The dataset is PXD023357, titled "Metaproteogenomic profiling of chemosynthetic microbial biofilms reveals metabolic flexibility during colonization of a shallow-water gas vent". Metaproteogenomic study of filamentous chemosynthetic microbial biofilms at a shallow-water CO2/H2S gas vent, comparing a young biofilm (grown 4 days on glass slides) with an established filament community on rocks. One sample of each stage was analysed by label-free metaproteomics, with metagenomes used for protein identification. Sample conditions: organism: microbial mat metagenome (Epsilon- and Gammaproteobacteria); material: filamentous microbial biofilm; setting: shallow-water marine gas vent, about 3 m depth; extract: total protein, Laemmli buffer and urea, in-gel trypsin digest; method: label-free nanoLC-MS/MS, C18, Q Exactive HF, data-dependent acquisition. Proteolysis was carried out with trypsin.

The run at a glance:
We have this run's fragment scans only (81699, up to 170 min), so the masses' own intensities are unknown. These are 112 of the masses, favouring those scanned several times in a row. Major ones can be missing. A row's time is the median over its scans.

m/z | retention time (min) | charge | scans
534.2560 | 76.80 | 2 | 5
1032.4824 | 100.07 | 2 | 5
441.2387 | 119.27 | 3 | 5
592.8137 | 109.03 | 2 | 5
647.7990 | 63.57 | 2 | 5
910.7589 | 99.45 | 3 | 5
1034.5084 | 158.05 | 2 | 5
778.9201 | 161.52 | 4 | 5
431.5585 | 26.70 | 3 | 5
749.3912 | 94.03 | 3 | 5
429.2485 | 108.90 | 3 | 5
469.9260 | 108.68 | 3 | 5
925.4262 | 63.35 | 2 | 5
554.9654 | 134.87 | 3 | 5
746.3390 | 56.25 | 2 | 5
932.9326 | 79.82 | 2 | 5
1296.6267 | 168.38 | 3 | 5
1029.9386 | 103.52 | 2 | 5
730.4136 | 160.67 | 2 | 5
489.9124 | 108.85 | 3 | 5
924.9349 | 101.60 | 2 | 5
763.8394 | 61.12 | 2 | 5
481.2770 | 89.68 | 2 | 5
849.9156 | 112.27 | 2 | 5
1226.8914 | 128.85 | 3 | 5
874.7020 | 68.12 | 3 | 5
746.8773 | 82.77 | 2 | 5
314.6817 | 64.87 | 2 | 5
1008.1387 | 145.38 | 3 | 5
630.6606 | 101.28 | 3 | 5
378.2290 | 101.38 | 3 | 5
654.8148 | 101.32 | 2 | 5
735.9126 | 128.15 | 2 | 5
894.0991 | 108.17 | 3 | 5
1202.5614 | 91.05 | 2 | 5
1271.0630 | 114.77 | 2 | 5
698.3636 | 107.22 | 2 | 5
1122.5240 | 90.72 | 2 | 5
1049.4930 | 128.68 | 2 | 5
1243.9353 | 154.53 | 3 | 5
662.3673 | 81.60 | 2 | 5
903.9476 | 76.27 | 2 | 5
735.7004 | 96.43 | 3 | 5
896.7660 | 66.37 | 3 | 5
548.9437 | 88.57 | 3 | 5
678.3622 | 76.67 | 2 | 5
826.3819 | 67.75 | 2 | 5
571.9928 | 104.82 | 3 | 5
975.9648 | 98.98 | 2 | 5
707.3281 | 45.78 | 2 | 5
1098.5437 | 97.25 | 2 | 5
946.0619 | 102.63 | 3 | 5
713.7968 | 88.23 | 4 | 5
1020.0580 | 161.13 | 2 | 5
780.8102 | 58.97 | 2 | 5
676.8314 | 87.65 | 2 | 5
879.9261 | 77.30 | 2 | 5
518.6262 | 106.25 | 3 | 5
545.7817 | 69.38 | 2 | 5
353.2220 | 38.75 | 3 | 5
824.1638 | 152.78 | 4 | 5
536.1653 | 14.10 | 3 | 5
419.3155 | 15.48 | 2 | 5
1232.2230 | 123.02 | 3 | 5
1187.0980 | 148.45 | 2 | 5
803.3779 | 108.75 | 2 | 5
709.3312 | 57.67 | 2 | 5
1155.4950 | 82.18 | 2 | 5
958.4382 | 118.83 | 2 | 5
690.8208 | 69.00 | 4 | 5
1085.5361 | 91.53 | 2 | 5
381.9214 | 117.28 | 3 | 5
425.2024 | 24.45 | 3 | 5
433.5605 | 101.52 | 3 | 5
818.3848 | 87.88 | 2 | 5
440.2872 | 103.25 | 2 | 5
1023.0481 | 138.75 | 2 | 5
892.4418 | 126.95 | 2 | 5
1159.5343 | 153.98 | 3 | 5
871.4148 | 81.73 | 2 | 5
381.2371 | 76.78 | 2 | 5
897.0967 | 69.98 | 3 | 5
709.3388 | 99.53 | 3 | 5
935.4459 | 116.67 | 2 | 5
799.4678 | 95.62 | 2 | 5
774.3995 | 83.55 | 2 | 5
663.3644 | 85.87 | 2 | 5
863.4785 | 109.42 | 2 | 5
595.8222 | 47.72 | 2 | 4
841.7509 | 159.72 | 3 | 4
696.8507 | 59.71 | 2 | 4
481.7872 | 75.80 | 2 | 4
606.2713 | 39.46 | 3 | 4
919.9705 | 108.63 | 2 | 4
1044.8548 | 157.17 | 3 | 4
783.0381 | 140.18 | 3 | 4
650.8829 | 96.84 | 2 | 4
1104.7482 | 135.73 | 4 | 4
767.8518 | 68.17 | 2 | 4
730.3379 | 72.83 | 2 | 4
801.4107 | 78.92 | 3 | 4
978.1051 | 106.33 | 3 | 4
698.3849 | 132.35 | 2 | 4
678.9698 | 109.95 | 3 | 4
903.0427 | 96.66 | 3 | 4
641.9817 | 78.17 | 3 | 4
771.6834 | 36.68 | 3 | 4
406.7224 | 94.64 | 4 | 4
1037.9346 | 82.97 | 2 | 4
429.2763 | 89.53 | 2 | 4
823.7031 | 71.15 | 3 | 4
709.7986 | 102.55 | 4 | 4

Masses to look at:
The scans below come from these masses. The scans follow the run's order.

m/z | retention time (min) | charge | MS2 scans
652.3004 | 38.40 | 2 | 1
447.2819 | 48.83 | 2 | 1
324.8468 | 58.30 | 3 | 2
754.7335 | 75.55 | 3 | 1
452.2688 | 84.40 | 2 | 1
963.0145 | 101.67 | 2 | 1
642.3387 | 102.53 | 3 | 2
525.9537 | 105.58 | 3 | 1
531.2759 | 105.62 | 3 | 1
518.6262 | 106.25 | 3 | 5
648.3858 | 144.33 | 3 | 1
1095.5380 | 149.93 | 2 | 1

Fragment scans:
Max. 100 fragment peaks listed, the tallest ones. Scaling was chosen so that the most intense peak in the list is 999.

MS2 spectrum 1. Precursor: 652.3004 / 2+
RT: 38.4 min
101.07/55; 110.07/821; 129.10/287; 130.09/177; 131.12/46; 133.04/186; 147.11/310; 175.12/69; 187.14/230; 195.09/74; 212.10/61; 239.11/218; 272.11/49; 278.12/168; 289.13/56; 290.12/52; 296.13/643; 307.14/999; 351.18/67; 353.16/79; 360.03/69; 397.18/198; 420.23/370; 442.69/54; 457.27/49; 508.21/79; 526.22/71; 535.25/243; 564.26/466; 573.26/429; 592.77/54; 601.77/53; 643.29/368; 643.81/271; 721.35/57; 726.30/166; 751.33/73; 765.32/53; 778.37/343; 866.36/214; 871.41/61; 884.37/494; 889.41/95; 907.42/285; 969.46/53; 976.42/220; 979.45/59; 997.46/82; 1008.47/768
Explained peaks: 147.11: y1+; 307.14: y2+; 420.23: y3+; 535.25: y4+; 721.35: y6+; 778.37: y7+; 907.42: y8+; 1008.47: y9+; 573.26: y10++; 601.77: y11++; 296.13: b3+; 397.18: b4+; 526.22: b5+; 884.37: b9+; 442.69: b9++; 997.46: b10+; 129.10: y1-H2O+; 130.09: y1-NH3+; 289.13: y2-H2O+; 290.12: y2-NH3+; 889.41: y8-H2O+; 564.26: y10-H2O++; 592.77: y11-H2O++; 278.12: b3-H2O+; 508.21: b5-H2O+; 751.33: b8-H2O+; 866.36: b9-H2O+; 979.45: b10-H2O+; 969.46: a10+; 643.29: p-H2O++; 195.09: internal GH; 239.11: internal HT; 110.07: imm H; 133.04: imm C(cam)
Peptide: TGHTEGSVDIC[+57.0215]K 98%

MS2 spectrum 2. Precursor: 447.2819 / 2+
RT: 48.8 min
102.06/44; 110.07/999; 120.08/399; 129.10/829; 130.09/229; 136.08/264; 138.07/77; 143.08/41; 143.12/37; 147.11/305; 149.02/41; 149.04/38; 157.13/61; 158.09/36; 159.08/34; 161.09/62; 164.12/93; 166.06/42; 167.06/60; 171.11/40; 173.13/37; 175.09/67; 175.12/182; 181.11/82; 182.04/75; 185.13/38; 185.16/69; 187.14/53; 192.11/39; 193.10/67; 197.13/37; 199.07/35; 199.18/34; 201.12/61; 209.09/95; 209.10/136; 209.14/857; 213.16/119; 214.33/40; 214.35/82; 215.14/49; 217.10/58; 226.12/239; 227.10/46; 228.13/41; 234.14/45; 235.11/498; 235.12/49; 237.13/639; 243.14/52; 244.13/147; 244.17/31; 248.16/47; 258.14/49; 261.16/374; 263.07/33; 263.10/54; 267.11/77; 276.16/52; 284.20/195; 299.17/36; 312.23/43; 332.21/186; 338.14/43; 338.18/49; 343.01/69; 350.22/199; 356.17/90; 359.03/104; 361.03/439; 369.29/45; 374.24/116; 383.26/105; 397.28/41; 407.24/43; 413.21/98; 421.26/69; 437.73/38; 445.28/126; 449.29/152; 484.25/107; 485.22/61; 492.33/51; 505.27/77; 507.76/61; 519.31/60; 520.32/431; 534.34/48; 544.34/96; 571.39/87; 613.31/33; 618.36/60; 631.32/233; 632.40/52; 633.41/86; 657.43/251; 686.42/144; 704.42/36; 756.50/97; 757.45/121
Explained peaks: 147.11: y1+; 261.16: y2+; 374.24: y3+; 445.28: y4+; 544.34: y5+; 657.43: y6+; 756.50: y7+; 237.13: b2+; 350.22: b3+; 449.29: b4+; 520.32: b5+; 633.41: b6+; 129.10: y1-H2O+; 130.09: y1-NH3+; 243.14: y2-H2O+; 244.13: y2-NH3+; 332.21: b3-H2O+; 209.14: a2+; 492.33: a5+; 143.12: internal VA-CO; 157.13: internal AI-CO; 171.11: internal VA; 185.13: internal AI; 185.16: internal VI-CO; 213.16: internal VI; 228.13: internal IN; 284.20: internal IVA; 299.17: internal AIN; 312.23: internal VIV; 383.26: internal VIVA; 397.28: internal IVAI; 110.07: imm H
Peptide: HVIVAINK 85% / HVLVAINK 15%
I/L variants: identical fragment masses.

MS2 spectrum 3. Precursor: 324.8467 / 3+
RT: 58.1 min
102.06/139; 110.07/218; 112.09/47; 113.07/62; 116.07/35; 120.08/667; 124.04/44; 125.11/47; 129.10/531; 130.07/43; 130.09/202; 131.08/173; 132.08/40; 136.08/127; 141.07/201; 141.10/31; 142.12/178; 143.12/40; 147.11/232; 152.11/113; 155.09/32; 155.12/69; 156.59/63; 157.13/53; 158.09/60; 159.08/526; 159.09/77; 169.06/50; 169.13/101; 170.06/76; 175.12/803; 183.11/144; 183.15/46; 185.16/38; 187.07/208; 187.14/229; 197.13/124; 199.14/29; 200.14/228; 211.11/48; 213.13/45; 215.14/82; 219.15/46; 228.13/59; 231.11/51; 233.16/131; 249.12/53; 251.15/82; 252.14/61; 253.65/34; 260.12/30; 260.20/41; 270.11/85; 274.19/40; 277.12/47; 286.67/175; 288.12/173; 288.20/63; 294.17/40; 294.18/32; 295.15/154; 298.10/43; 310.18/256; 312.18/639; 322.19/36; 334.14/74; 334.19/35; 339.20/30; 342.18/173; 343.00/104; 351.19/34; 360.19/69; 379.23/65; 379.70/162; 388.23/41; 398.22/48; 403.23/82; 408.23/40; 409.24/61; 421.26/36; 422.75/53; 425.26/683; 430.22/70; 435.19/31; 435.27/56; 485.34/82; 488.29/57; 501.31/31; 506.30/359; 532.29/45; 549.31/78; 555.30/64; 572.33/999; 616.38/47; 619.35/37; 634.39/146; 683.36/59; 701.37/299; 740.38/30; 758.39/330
Explained peaks: 175.12: y1+; 312.18: y2+; 156.59: y2++; 425.26: y3+; 213.13: y3++; 572.33: y4+; 286.67: y4++; 701.37: y5+; 351.19: y5++; 758.39: y6+; 379.70: y6++; 430.22: y7++; 215.14: b2+; 158.09: y1-NH3+; 294.17: y2-H2O+; 295.15: y2-NH3+; 408.23: y3-NH3+; 555.30: y4-NH3+; 683.36: y5-H2O+; 342.18: y5-H2O++; 740.38: y6-H2O+; 197.13: b2-H2O+; 187.14: a2+; 131.08: internal TG-CO; 141.07: internal TG-H2O; 159.08: internal TG; 169.06: internal GE-H2O; 187.07: internal GE; 249.12: internal EF-CO; 251.15: internal LH; 270.11: internal TGE-H2O; 277.12: internal EF; 288.12: internal TGE; 334.14: internal GEF; 398.22: internal FLH; 435.19: internal TGEF; 102.06: imm E; 110.07: imm H; 112.09: imm R-NH3; 120.08: imm F
Peptide: LTGEFLHR 99%

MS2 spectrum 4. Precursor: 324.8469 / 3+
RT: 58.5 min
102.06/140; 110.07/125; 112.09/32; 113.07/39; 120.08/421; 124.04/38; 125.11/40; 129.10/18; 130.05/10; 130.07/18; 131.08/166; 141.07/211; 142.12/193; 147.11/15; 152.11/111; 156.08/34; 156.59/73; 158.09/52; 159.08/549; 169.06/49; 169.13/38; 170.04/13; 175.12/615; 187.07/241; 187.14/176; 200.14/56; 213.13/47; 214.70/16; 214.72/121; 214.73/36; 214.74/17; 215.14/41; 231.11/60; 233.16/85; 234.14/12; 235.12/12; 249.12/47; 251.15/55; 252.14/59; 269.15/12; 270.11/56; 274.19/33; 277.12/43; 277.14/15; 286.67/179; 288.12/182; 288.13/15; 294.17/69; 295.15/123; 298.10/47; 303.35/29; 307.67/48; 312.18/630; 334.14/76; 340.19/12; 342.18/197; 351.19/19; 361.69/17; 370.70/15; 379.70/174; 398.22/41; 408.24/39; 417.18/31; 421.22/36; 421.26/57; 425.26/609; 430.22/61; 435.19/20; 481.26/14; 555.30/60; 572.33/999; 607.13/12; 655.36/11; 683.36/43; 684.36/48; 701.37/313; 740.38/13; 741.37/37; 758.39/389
The same precursor as scan 3 and at about the same time. Recurring here: scan 3's y3++, y4+, y4++, y5+, y5++, y6+, y6++ and y7++.
Explained peaks: 175.12: y1+; 312.18: y2+; 156.59: y2++; 425.26: y3+; 213.13: y3++; 572.33: y4+; 286.67: y4++; 701.37: y5+; 351.19: y5++; 758.39: y6+; 379.70: y6++; 430.22: y7++; 215.14: b2+; 158.09: y1-NH3+; 294.17: y2-H2O+; 295.15: y2-NH3+; 408.24: y3-NH3+; 555.30: y4-NH3+; 683.36: y5-H2O+; 342.18: y5-H2O++; 740.38: y6-H2O+; 741.37: y6-NH3+; 370.70: y6-H2O++; 421.22: y7-H2O++; 187.14: a2+; 131.08: internal TG-CO; 141.07: internal TG-H2O; 159.08: internal TG; 169.06: internal GE-H2O; 187.07: internal GE; 249.12: internal EF-CO; 251.15: internal LH; 270.11: internal TGE-H2O; 277.12: internal EF; 288.12: internal TGE; 334.14: internal GEF; 398.22: internal FLH; 435.19: internal TGEF; 102.06: imm E; 110.07: imm H; 112.09: imm R-NH3; 120.08: imm F
Peptide: LTGEFLHR 99%

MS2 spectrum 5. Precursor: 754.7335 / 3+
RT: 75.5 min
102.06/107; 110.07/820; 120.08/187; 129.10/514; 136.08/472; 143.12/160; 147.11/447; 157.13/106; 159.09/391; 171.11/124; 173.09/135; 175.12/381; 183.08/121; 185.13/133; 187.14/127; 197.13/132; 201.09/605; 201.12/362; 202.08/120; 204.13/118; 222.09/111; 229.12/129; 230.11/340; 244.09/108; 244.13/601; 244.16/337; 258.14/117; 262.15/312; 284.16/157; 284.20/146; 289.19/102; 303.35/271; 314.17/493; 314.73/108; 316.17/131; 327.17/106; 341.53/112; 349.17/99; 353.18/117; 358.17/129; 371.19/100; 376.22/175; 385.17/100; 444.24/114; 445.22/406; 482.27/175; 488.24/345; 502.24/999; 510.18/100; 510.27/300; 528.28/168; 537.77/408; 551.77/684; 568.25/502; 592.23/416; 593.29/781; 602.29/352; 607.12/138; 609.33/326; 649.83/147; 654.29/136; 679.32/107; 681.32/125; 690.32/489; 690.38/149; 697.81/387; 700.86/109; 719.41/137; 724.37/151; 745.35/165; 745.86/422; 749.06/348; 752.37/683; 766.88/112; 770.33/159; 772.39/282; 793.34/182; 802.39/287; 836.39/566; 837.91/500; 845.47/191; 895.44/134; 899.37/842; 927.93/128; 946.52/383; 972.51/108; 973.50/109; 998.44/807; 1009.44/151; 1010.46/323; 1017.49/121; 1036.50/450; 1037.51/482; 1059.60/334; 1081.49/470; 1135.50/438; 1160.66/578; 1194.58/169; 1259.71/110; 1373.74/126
Explained peaks: 147.11: y1+; 289.19: y3+; 376.22: y4+; 845.47: y9+; 946.52: y10+; 1059.60: y11+; 1160.66: y12+; 1259.71: y13+; 1373.74: y14+; 528.28: b4+; 752.37: b6+; 445.22: b7++; 502.24: b8++; 551.77: b9++; 602.29: b10++; 766.88: b13++; 802.39: b14++; 837.91: b15++; 129.10: y1-H2O+; 201.12: y2-NH3+; 510.27: b4-H2O+; 593.29: b10-H2O++; 649.83: b11-H2O++; 102.06: a1+; 724.37: a6+; 749.06: p-NH3+++; 230.11: internal SAA; 258.14: internal VSA; 284.20: internal ALV; 371.19: internal DAAL; 488.24: internal HHNV; 110.07: imm H
Peptide: ERLESHHNVTITDAALVSAAK 99%

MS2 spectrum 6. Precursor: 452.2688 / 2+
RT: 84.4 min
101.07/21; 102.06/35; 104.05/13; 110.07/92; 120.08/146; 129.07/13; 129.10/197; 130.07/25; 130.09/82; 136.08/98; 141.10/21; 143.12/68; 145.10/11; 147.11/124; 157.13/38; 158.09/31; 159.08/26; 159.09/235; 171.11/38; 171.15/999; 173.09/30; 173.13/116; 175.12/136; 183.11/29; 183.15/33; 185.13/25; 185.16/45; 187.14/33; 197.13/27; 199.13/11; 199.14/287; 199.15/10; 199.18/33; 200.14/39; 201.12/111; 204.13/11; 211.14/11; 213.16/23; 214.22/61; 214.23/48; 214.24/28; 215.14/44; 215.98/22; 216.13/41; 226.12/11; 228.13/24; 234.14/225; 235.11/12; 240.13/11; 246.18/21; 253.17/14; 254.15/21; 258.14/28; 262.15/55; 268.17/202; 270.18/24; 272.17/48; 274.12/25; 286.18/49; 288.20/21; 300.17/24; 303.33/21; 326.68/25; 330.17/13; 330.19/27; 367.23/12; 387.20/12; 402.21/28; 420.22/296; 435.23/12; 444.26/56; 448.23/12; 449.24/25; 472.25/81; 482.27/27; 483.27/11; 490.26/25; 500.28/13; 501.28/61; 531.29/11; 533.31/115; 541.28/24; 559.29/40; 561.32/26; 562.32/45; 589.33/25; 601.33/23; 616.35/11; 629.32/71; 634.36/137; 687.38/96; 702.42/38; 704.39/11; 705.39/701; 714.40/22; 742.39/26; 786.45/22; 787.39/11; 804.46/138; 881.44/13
Explained peaks: no assignments
Peptide: no confident match

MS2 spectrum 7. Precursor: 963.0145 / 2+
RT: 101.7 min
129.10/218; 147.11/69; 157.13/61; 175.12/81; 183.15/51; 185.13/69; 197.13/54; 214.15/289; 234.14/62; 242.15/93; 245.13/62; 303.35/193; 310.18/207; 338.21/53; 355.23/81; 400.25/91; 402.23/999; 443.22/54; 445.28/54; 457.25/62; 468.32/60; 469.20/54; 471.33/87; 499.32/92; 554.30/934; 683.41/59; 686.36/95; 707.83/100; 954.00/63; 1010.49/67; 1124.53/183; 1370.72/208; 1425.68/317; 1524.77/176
Explained peaks: 147.11: y1+; 310.18: y2+; 457.25: y3+; 554.30: y4+; 1010.49: y9+; 1124.53: y10+; 1425.68: y13+; 1524.77: y14+; 400.25: b4+; 499.32: b5+; 1370.72: b14+; 129.10: y1-H2O+; 471.33: a5+; 954.00: p-NH3++; 197.13: internal VP; 245.13: internal PF
Peptide: KTAVVSTINGDANVPFYK as its M+1 isotope 90%

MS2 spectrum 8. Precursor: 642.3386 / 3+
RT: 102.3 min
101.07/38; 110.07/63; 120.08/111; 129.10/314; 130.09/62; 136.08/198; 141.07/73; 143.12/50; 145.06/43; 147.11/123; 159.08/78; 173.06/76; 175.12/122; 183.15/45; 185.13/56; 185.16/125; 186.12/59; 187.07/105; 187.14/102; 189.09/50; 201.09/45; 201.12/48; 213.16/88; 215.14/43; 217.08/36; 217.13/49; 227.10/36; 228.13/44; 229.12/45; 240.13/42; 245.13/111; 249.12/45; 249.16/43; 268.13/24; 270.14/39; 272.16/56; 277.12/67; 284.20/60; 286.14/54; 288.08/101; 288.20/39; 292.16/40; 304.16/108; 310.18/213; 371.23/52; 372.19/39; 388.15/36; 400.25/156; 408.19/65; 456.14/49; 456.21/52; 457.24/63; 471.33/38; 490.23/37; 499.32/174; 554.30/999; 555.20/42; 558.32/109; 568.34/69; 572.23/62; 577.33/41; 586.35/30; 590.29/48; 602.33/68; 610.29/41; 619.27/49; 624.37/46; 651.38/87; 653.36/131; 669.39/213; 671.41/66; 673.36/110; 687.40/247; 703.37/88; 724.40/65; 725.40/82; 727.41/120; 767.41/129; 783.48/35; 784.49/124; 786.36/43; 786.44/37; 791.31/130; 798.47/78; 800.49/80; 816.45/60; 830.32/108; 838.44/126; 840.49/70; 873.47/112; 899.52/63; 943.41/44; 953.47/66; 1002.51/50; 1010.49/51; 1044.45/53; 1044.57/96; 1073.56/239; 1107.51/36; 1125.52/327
Explained peaks: 147.11: y1+; 310.18: y2+; 457.24: y3+; 554.30: y4+; 653.36: y5+; 767.41: y6+; 838.44: y7+; 953.47: y8+; 1010.49: y9+; 1125.52: y10+; 400.25: b4+; 499.32: b5+; 586.35: b6+; 687.40: b7+; 800.49: b8+; 129.10: y1-H2O+; 130.09: y1-NH3+; 292.16: y2-H2O+; 1107.51: y10-H2O+; 568.34: b6-H2O+; 669.39: b7-H2O+; 471.33: a5+; 272.16: internal TAV; 286.14: internal IN[+0.9840]G; 288.08: internal N[+0.9840]GD; 371.23: internal TAVV; 408.19: internal PFY; 120.08: imm F; 136.08: imm Y
Peptide: KTAVVSTIN[+0.9840]GDANVPFYK 90%

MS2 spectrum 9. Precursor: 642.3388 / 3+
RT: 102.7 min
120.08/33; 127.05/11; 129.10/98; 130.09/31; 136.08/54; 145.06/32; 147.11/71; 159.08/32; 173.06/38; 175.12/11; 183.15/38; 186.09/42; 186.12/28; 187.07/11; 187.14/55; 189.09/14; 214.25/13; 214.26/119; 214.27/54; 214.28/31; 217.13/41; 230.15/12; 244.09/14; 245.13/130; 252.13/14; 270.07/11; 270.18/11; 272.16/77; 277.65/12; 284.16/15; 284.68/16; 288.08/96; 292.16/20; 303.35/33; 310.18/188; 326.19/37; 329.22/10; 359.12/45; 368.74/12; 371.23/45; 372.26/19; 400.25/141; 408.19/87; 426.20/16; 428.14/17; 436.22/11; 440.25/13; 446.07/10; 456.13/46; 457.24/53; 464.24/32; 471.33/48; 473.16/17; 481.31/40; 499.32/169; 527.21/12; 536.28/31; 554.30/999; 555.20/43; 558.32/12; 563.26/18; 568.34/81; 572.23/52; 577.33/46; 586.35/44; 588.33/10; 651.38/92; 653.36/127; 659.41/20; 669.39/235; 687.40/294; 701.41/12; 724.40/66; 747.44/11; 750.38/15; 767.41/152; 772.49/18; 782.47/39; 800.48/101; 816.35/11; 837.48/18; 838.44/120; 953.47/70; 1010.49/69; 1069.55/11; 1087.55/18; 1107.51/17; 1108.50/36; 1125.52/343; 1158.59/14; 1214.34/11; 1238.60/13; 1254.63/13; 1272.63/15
The same precursor as scan 8 and at about the same time. Shared peaks include scan 8's y3+, y4+, y5+, y6+, y7+, y8+, y9+ and y10+.
Explained peaks: 147.11: y1+; 310.18: y2+; 457.24: y3+; 554.30: y4+; 277.65: y4++; 653.36: y5+; 767.41: y6+; 838.44: y7+; 953.47: y8+; 1010.49: y9+; 1125.52: y10+; 563.26: y10++; 1238.60: y11+; 230.15: b2+; 400.25: b4+; 499.32: b5+; 586.35: b6+; 687.40: b7+; 800.48: b8+; 1087.55: b11+; 1158.59: b12+; 1272.63: b13+; 129.10: y1-H2O+; 130.09: y1-NH3+; 292.16: y2-H2O+; 536.28: y4-H2O+; 750.38: y6-NH3+; 1107.51: y10-H2O+; 1108.50: y10-NH3+; 284.16: b3-NH3+; 481.31: b5-H2O+; 568.34: b6-H2O+; 284.68: b6-H2O++; 669.39: b7-H2O+; 782.47: b8-H2O+; 1069.55: b11-H2O+; 1254.63: b13-H2O+; 372.26: a4+; 471.33: a5+; 659.41: a7+; 772.49: a8+; 145.06: internal N[+0.9840]G-CO; 159.08: internal DA-CO; 173.06: internal N[+0.9840]G; 186.09: internal AN; 187.07: internal DA; 189.09: internal ST; 217.13: internal PF-CO; 244.09: internal GDA; 245.13: internal PF; 270.18: internal AVV; 272.16: internal TAV; 288.08: internal N[+0.9840]GD; 359.12: internal N[+0.9840]GDA; 371.23: internal TAVV; 408.19: internal PFY; 120.08: imm F; 136.08: imm Y
Peptide: KTAVVSTIN[+0.9840]GDANVPFYK 99%

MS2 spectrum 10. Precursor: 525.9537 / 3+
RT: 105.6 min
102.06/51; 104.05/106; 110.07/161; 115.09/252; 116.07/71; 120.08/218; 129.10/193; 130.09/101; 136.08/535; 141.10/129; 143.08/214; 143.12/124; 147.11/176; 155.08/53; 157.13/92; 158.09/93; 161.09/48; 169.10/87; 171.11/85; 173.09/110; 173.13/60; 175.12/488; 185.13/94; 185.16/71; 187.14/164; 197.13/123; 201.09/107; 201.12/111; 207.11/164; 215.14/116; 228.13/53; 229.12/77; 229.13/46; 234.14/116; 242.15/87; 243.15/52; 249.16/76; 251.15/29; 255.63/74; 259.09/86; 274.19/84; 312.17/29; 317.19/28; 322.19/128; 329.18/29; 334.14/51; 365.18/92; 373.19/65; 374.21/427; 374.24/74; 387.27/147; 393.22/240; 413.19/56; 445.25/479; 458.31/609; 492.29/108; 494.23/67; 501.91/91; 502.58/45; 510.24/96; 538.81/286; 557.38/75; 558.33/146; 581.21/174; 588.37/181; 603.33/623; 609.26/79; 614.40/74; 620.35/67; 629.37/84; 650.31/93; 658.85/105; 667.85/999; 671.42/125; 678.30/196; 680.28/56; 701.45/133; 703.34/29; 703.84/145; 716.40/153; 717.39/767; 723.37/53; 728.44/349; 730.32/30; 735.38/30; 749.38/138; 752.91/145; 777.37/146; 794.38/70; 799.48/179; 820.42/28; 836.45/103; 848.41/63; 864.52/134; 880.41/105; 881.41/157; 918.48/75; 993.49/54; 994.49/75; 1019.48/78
Explained peaks: 175.12: y1+; 274.19: y2+; 387.27: y3+; 458.31: y4+; 557.38: y5+; 614.40: y6+; 671.42: y7+; 728.44: y8+; 799.48: y9+; 603.33: y13++; 667.85: y14++; 717.39: y15++; 752.91: y16++; 143.08: b2+; 242.15: b3+; 678.30: b7+; 777.37: b8+; 848.41: b9+; 1019.48: b12+; 158.09: y1-NH3+; 658.85: y14-H2O++; 115.09: a2+; 650.31: a7+; 749.38: a8+; 820.42: a9+; 143.12: internal AV-CO; 157.13: internal AL-CO; 171.11: internal AV; 185.13: internal AL; 201.12: internal VE-CO; 228.13: internal VAG; 229.12: internal VE; 102.06: imm E
Peptide: AAVEEGVVAGGGVALVR with a sodium ion in place of a proton (+21.982 Da); the site is not settled 90%

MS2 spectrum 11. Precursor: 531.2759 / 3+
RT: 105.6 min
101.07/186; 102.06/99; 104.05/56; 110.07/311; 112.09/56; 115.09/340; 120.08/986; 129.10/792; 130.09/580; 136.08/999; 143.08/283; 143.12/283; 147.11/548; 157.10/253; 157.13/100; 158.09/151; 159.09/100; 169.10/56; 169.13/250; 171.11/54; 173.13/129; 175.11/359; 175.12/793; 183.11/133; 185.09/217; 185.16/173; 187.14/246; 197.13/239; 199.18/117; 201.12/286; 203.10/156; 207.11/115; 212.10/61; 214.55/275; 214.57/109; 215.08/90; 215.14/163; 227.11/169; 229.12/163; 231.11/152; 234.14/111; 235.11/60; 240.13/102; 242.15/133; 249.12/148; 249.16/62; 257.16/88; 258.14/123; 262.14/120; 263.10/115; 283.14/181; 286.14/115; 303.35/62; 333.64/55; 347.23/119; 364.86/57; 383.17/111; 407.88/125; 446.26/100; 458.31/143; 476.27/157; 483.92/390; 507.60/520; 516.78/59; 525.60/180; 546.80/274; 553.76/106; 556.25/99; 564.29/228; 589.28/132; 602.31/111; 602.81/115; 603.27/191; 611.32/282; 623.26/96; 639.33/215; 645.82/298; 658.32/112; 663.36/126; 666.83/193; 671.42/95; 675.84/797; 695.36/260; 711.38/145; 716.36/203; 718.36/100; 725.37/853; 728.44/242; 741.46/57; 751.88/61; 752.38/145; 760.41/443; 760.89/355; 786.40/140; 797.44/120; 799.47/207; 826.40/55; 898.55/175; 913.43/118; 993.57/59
Compared with scan 10, this peptide measures about 15.97 Da heavier. The peaks in common include scan 10's b2+, b3+, y1+, y4+, y7+, y8+ and y9+. Shifted by that mass, divided by the ion's charge: that scan's y13++ to 611.32, y14++ to 675.84, y15++ to 725.37, y16++ to 760.89.
Explained peaks: 175.12: y1+; 458.31: y4+; 671.42: y7+; 728.44: y8+; 799.47: y9+; 898.55: y10+; 611.32: y13++; 675.84: y14++; 725.37: y15++; 483.92: y15+++; 760.89: y16++; 507.60: y16+++; 143.08: b2+; 242.15: b3+; 158.09: y1-NH3+; 257.16: y2-NH3+; 602.31: y13-H2O++; 602.81: y13-NH3++; 666.83: y14-H2O++; 716.36: y15-H2O++; 751.88: y16-H2O++; 752.38: y16-NH3++; 115.09: a2+; 525.60: p-NH3+++; 102.06: imm E; 112.09: imm R-NH3
Peptide: AAVEEGVVAGGGVALVR and a calcium ion in place of two protons (+37.947 Da), position not fixed by the fragments 90%

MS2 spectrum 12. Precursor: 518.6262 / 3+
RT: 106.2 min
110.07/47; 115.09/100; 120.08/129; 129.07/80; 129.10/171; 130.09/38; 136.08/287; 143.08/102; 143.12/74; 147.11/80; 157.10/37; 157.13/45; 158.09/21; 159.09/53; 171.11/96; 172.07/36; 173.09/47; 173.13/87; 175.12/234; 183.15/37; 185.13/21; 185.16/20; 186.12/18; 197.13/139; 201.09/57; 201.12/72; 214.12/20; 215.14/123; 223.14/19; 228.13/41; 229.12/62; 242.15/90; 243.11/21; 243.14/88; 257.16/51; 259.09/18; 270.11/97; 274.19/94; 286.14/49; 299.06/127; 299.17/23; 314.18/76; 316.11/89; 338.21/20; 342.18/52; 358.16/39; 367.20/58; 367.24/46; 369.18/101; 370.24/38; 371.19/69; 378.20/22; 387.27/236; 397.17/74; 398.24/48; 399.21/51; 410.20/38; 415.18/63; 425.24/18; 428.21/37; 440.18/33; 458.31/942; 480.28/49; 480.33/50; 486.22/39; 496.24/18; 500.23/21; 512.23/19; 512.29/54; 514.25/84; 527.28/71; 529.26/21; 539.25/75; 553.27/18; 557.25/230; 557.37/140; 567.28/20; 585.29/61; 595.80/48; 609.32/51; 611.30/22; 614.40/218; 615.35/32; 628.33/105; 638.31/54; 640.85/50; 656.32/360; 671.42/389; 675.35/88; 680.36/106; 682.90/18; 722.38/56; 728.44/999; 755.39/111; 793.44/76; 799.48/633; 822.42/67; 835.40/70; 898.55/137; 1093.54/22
Compared with scan 10, this peptide measures about 21.98 Da lighter. Recurring here: scan 10's y2+, y3+, y4+, y5+, y6+, y7+, y8+ and y9+. Moved by the same mass: that scan's b7+ to 656.32, b8+ to 755.39.
Explained peaks: 175.12: y1+; 274.19: y2+; 387.27: y3+; 458.31: y4+; 557.37: y5+; 614.40: y6+; 671.42: y7+; 728.44: y8+; 799.48: y9+; 898.55: y10+; 143.08: b2+; 242.15: b3+; 371.19: b4+; 500.23: b5+; 557.25: b6+; 656.32: b7+; 755.39: b8+; 158.09: y1-NH3+; 257.16: y2-NH3+; 370.24: y3-NH3+; 539.25: b6-H2O+; 638.31: b7-H2O+; 115.09: a2+; 529.26: a6+; 628.33: a7+; 129.07: internal AG; 129.10: internal GV-CO; 143.12: internal AV-CO; 157.10: internal GV; 157.13: internal AL-CO; 171.11: internal AV; 172.07: internal GGG; 185.13: internal AL; 201.12: internal VE-CO; 214.12: internal GGV; 228.13: internal VAG; 229.12: internal VE; 243.11: internal AGGG; 259.09: internal EE; 286.14: internal EGV; 316.11: internal EEG; 358.16: internal VEE; 415.18: internal VEEG
Peptide: AAVEEGVVAGGGVALVR 99%

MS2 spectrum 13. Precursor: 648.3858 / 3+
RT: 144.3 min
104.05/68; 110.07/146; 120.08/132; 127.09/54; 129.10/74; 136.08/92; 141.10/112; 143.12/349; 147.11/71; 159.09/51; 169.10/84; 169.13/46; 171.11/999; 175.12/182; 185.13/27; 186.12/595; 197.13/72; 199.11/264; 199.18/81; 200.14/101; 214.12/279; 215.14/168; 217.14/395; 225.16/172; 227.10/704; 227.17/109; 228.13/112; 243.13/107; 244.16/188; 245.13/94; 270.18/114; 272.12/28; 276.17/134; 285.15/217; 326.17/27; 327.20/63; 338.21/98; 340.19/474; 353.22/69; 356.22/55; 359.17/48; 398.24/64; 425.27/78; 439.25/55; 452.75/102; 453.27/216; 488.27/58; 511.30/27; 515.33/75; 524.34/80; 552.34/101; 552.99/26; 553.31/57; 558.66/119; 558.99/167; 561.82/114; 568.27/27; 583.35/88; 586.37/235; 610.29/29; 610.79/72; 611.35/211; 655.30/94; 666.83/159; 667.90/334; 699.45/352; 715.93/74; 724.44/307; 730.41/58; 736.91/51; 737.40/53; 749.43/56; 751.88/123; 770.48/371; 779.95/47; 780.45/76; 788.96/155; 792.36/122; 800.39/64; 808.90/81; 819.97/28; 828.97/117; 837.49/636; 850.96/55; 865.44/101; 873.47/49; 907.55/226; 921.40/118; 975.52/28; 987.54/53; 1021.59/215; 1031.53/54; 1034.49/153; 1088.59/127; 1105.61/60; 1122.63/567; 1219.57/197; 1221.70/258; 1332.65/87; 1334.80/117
Explained peaks: 175.12: y1+; 515.33: y4+; 586.37: y5+; 699.45: y6+; 770.48: y7+; 907.55: y8+; 1021.59: y9+; 511.30: y9++; 1122.63: y10+; 561.82: y10++; 1221.70: y11+; 611.35: y11++; 1334.80: y12+; 667.90: y12++; 724.44: y13++; 788.96: y14++; 837.49: y15++; 558.66: y15+++; 171.11: b2+; 270.18: b3+; 1105.61: y10-NH3+; 553.31: y10-NH3++; 715.93: y13-NH3++; 779.95: y14-H2O++; 780.45: y14-NH3++; 828.97: y15-NH3++; 143.12: a2+; 169.13: internal VP-CO; 185.13: internal AI; 197.13: internal VP; 199.11: internal PE-CO; 199.18: internal IL-CO; 200.14: internal NL-CO; 215.14: internal EI-CO; 227.10: internal PE; 227.17: internal IL; 228.13: internal NL; 243.13: internal EI; 326.17: internal VPE; 338.21: internal EIL-H2O; 340.19: internal PEI; 356.22: internal EIL; 439.25: internal VPEI; 453.27: internal PEIL; 552.34: internal PEILV; 110.07: imm H; 558.99: y15+++ M+1
Peptide: VAVPEILVTNHAIANLIR 99%

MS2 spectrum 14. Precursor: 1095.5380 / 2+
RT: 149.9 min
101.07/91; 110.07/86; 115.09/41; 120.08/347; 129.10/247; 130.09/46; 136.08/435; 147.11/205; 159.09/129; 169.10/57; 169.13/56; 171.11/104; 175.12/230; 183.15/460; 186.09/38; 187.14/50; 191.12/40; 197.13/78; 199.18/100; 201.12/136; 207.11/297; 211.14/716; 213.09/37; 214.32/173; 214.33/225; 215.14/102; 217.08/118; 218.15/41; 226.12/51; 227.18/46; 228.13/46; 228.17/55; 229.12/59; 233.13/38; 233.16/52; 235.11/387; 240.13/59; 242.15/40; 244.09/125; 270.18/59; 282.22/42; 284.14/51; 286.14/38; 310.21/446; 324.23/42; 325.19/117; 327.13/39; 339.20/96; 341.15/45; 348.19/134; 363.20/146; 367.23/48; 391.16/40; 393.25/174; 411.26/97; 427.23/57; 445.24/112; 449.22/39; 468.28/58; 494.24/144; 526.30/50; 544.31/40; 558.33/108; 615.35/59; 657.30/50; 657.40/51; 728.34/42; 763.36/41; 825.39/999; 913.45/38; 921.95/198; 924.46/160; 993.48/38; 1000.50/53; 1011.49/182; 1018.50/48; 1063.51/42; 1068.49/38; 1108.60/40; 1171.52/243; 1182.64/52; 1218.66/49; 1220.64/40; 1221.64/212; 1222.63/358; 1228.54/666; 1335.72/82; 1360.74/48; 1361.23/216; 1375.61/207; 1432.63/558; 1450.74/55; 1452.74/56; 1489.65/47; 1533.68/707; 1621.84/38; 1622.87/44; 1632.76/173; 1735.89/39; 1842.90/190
Explained peaks: 175.12: y1+; 363.20: y3+; 494.24: y4+; 657.30: y5+; 728.34: y6+; 825.39: y7+; 924.46: y8+; 1011.49: y9+; 1171.52: y10+; 1228.54: y11+; 1375.61: y12+; 1432.63: y13+; 1533.68: y14+; 1632.76: y15+; 1842.90: y17+; 921.95: y17++; 235.11: b2+; 348.19: b3+; 445.24: b4+; 558.33: b5+; 657.40: b6+; 993.48: y9-H2O+; 427.23: b4-H2O+; 207.11: a2+; 169.10: internal PA; 169.13: internal VP-CO; 183.15: internal IP-CO; 197.13: internal VP; 201.12: internal VT; 211.14: internal IP; 310.21: internal PLV; 324.23: internal IPL; 411.26: internal PLVT; 468.28: internal PLVTG; 615.35: internal PLVTGF; 120.08: imm F; 136.08: imm Y
Peptide: SFIPLVTGFGC[+57.0215]SVPAYMSTR 99%

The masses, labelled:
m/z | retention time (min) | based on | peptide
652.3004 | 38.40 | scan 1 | TGHTEGSVDIC[+57.0215]K
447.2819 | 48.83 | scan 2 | HVIVAINK
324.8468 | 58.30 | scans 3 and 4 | LTGEFLHR
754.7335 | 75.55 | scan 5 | ERLESHHNVTITDAALVSAAK
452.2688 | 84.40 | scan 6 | unknown
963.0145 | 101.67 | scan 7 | KTAVVSTINGDANVPFYK as its M+1 isotope
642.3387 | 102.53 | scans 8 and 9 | KTAVVSTIN[+0.9840]GDANVPFYK
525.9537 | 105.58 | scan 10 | AAVEEGVVAGGGVALVR plus a sodium ion in place of a proton (+21.982 Da), site not determined
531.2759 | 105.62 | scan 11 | AAVEEGVVAGGGVALVR, carrying a calcium ion in place of two protons (+37.947 Da) at an undetermined site
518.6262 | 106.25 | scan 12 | AAVEEGVVAGGGVALVR
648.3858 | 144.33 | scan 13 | VAVPEILVTNHAIANLIR
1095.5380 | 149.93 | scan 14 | SFIPLVTGFGC[+57.0215]SVPAYMSTR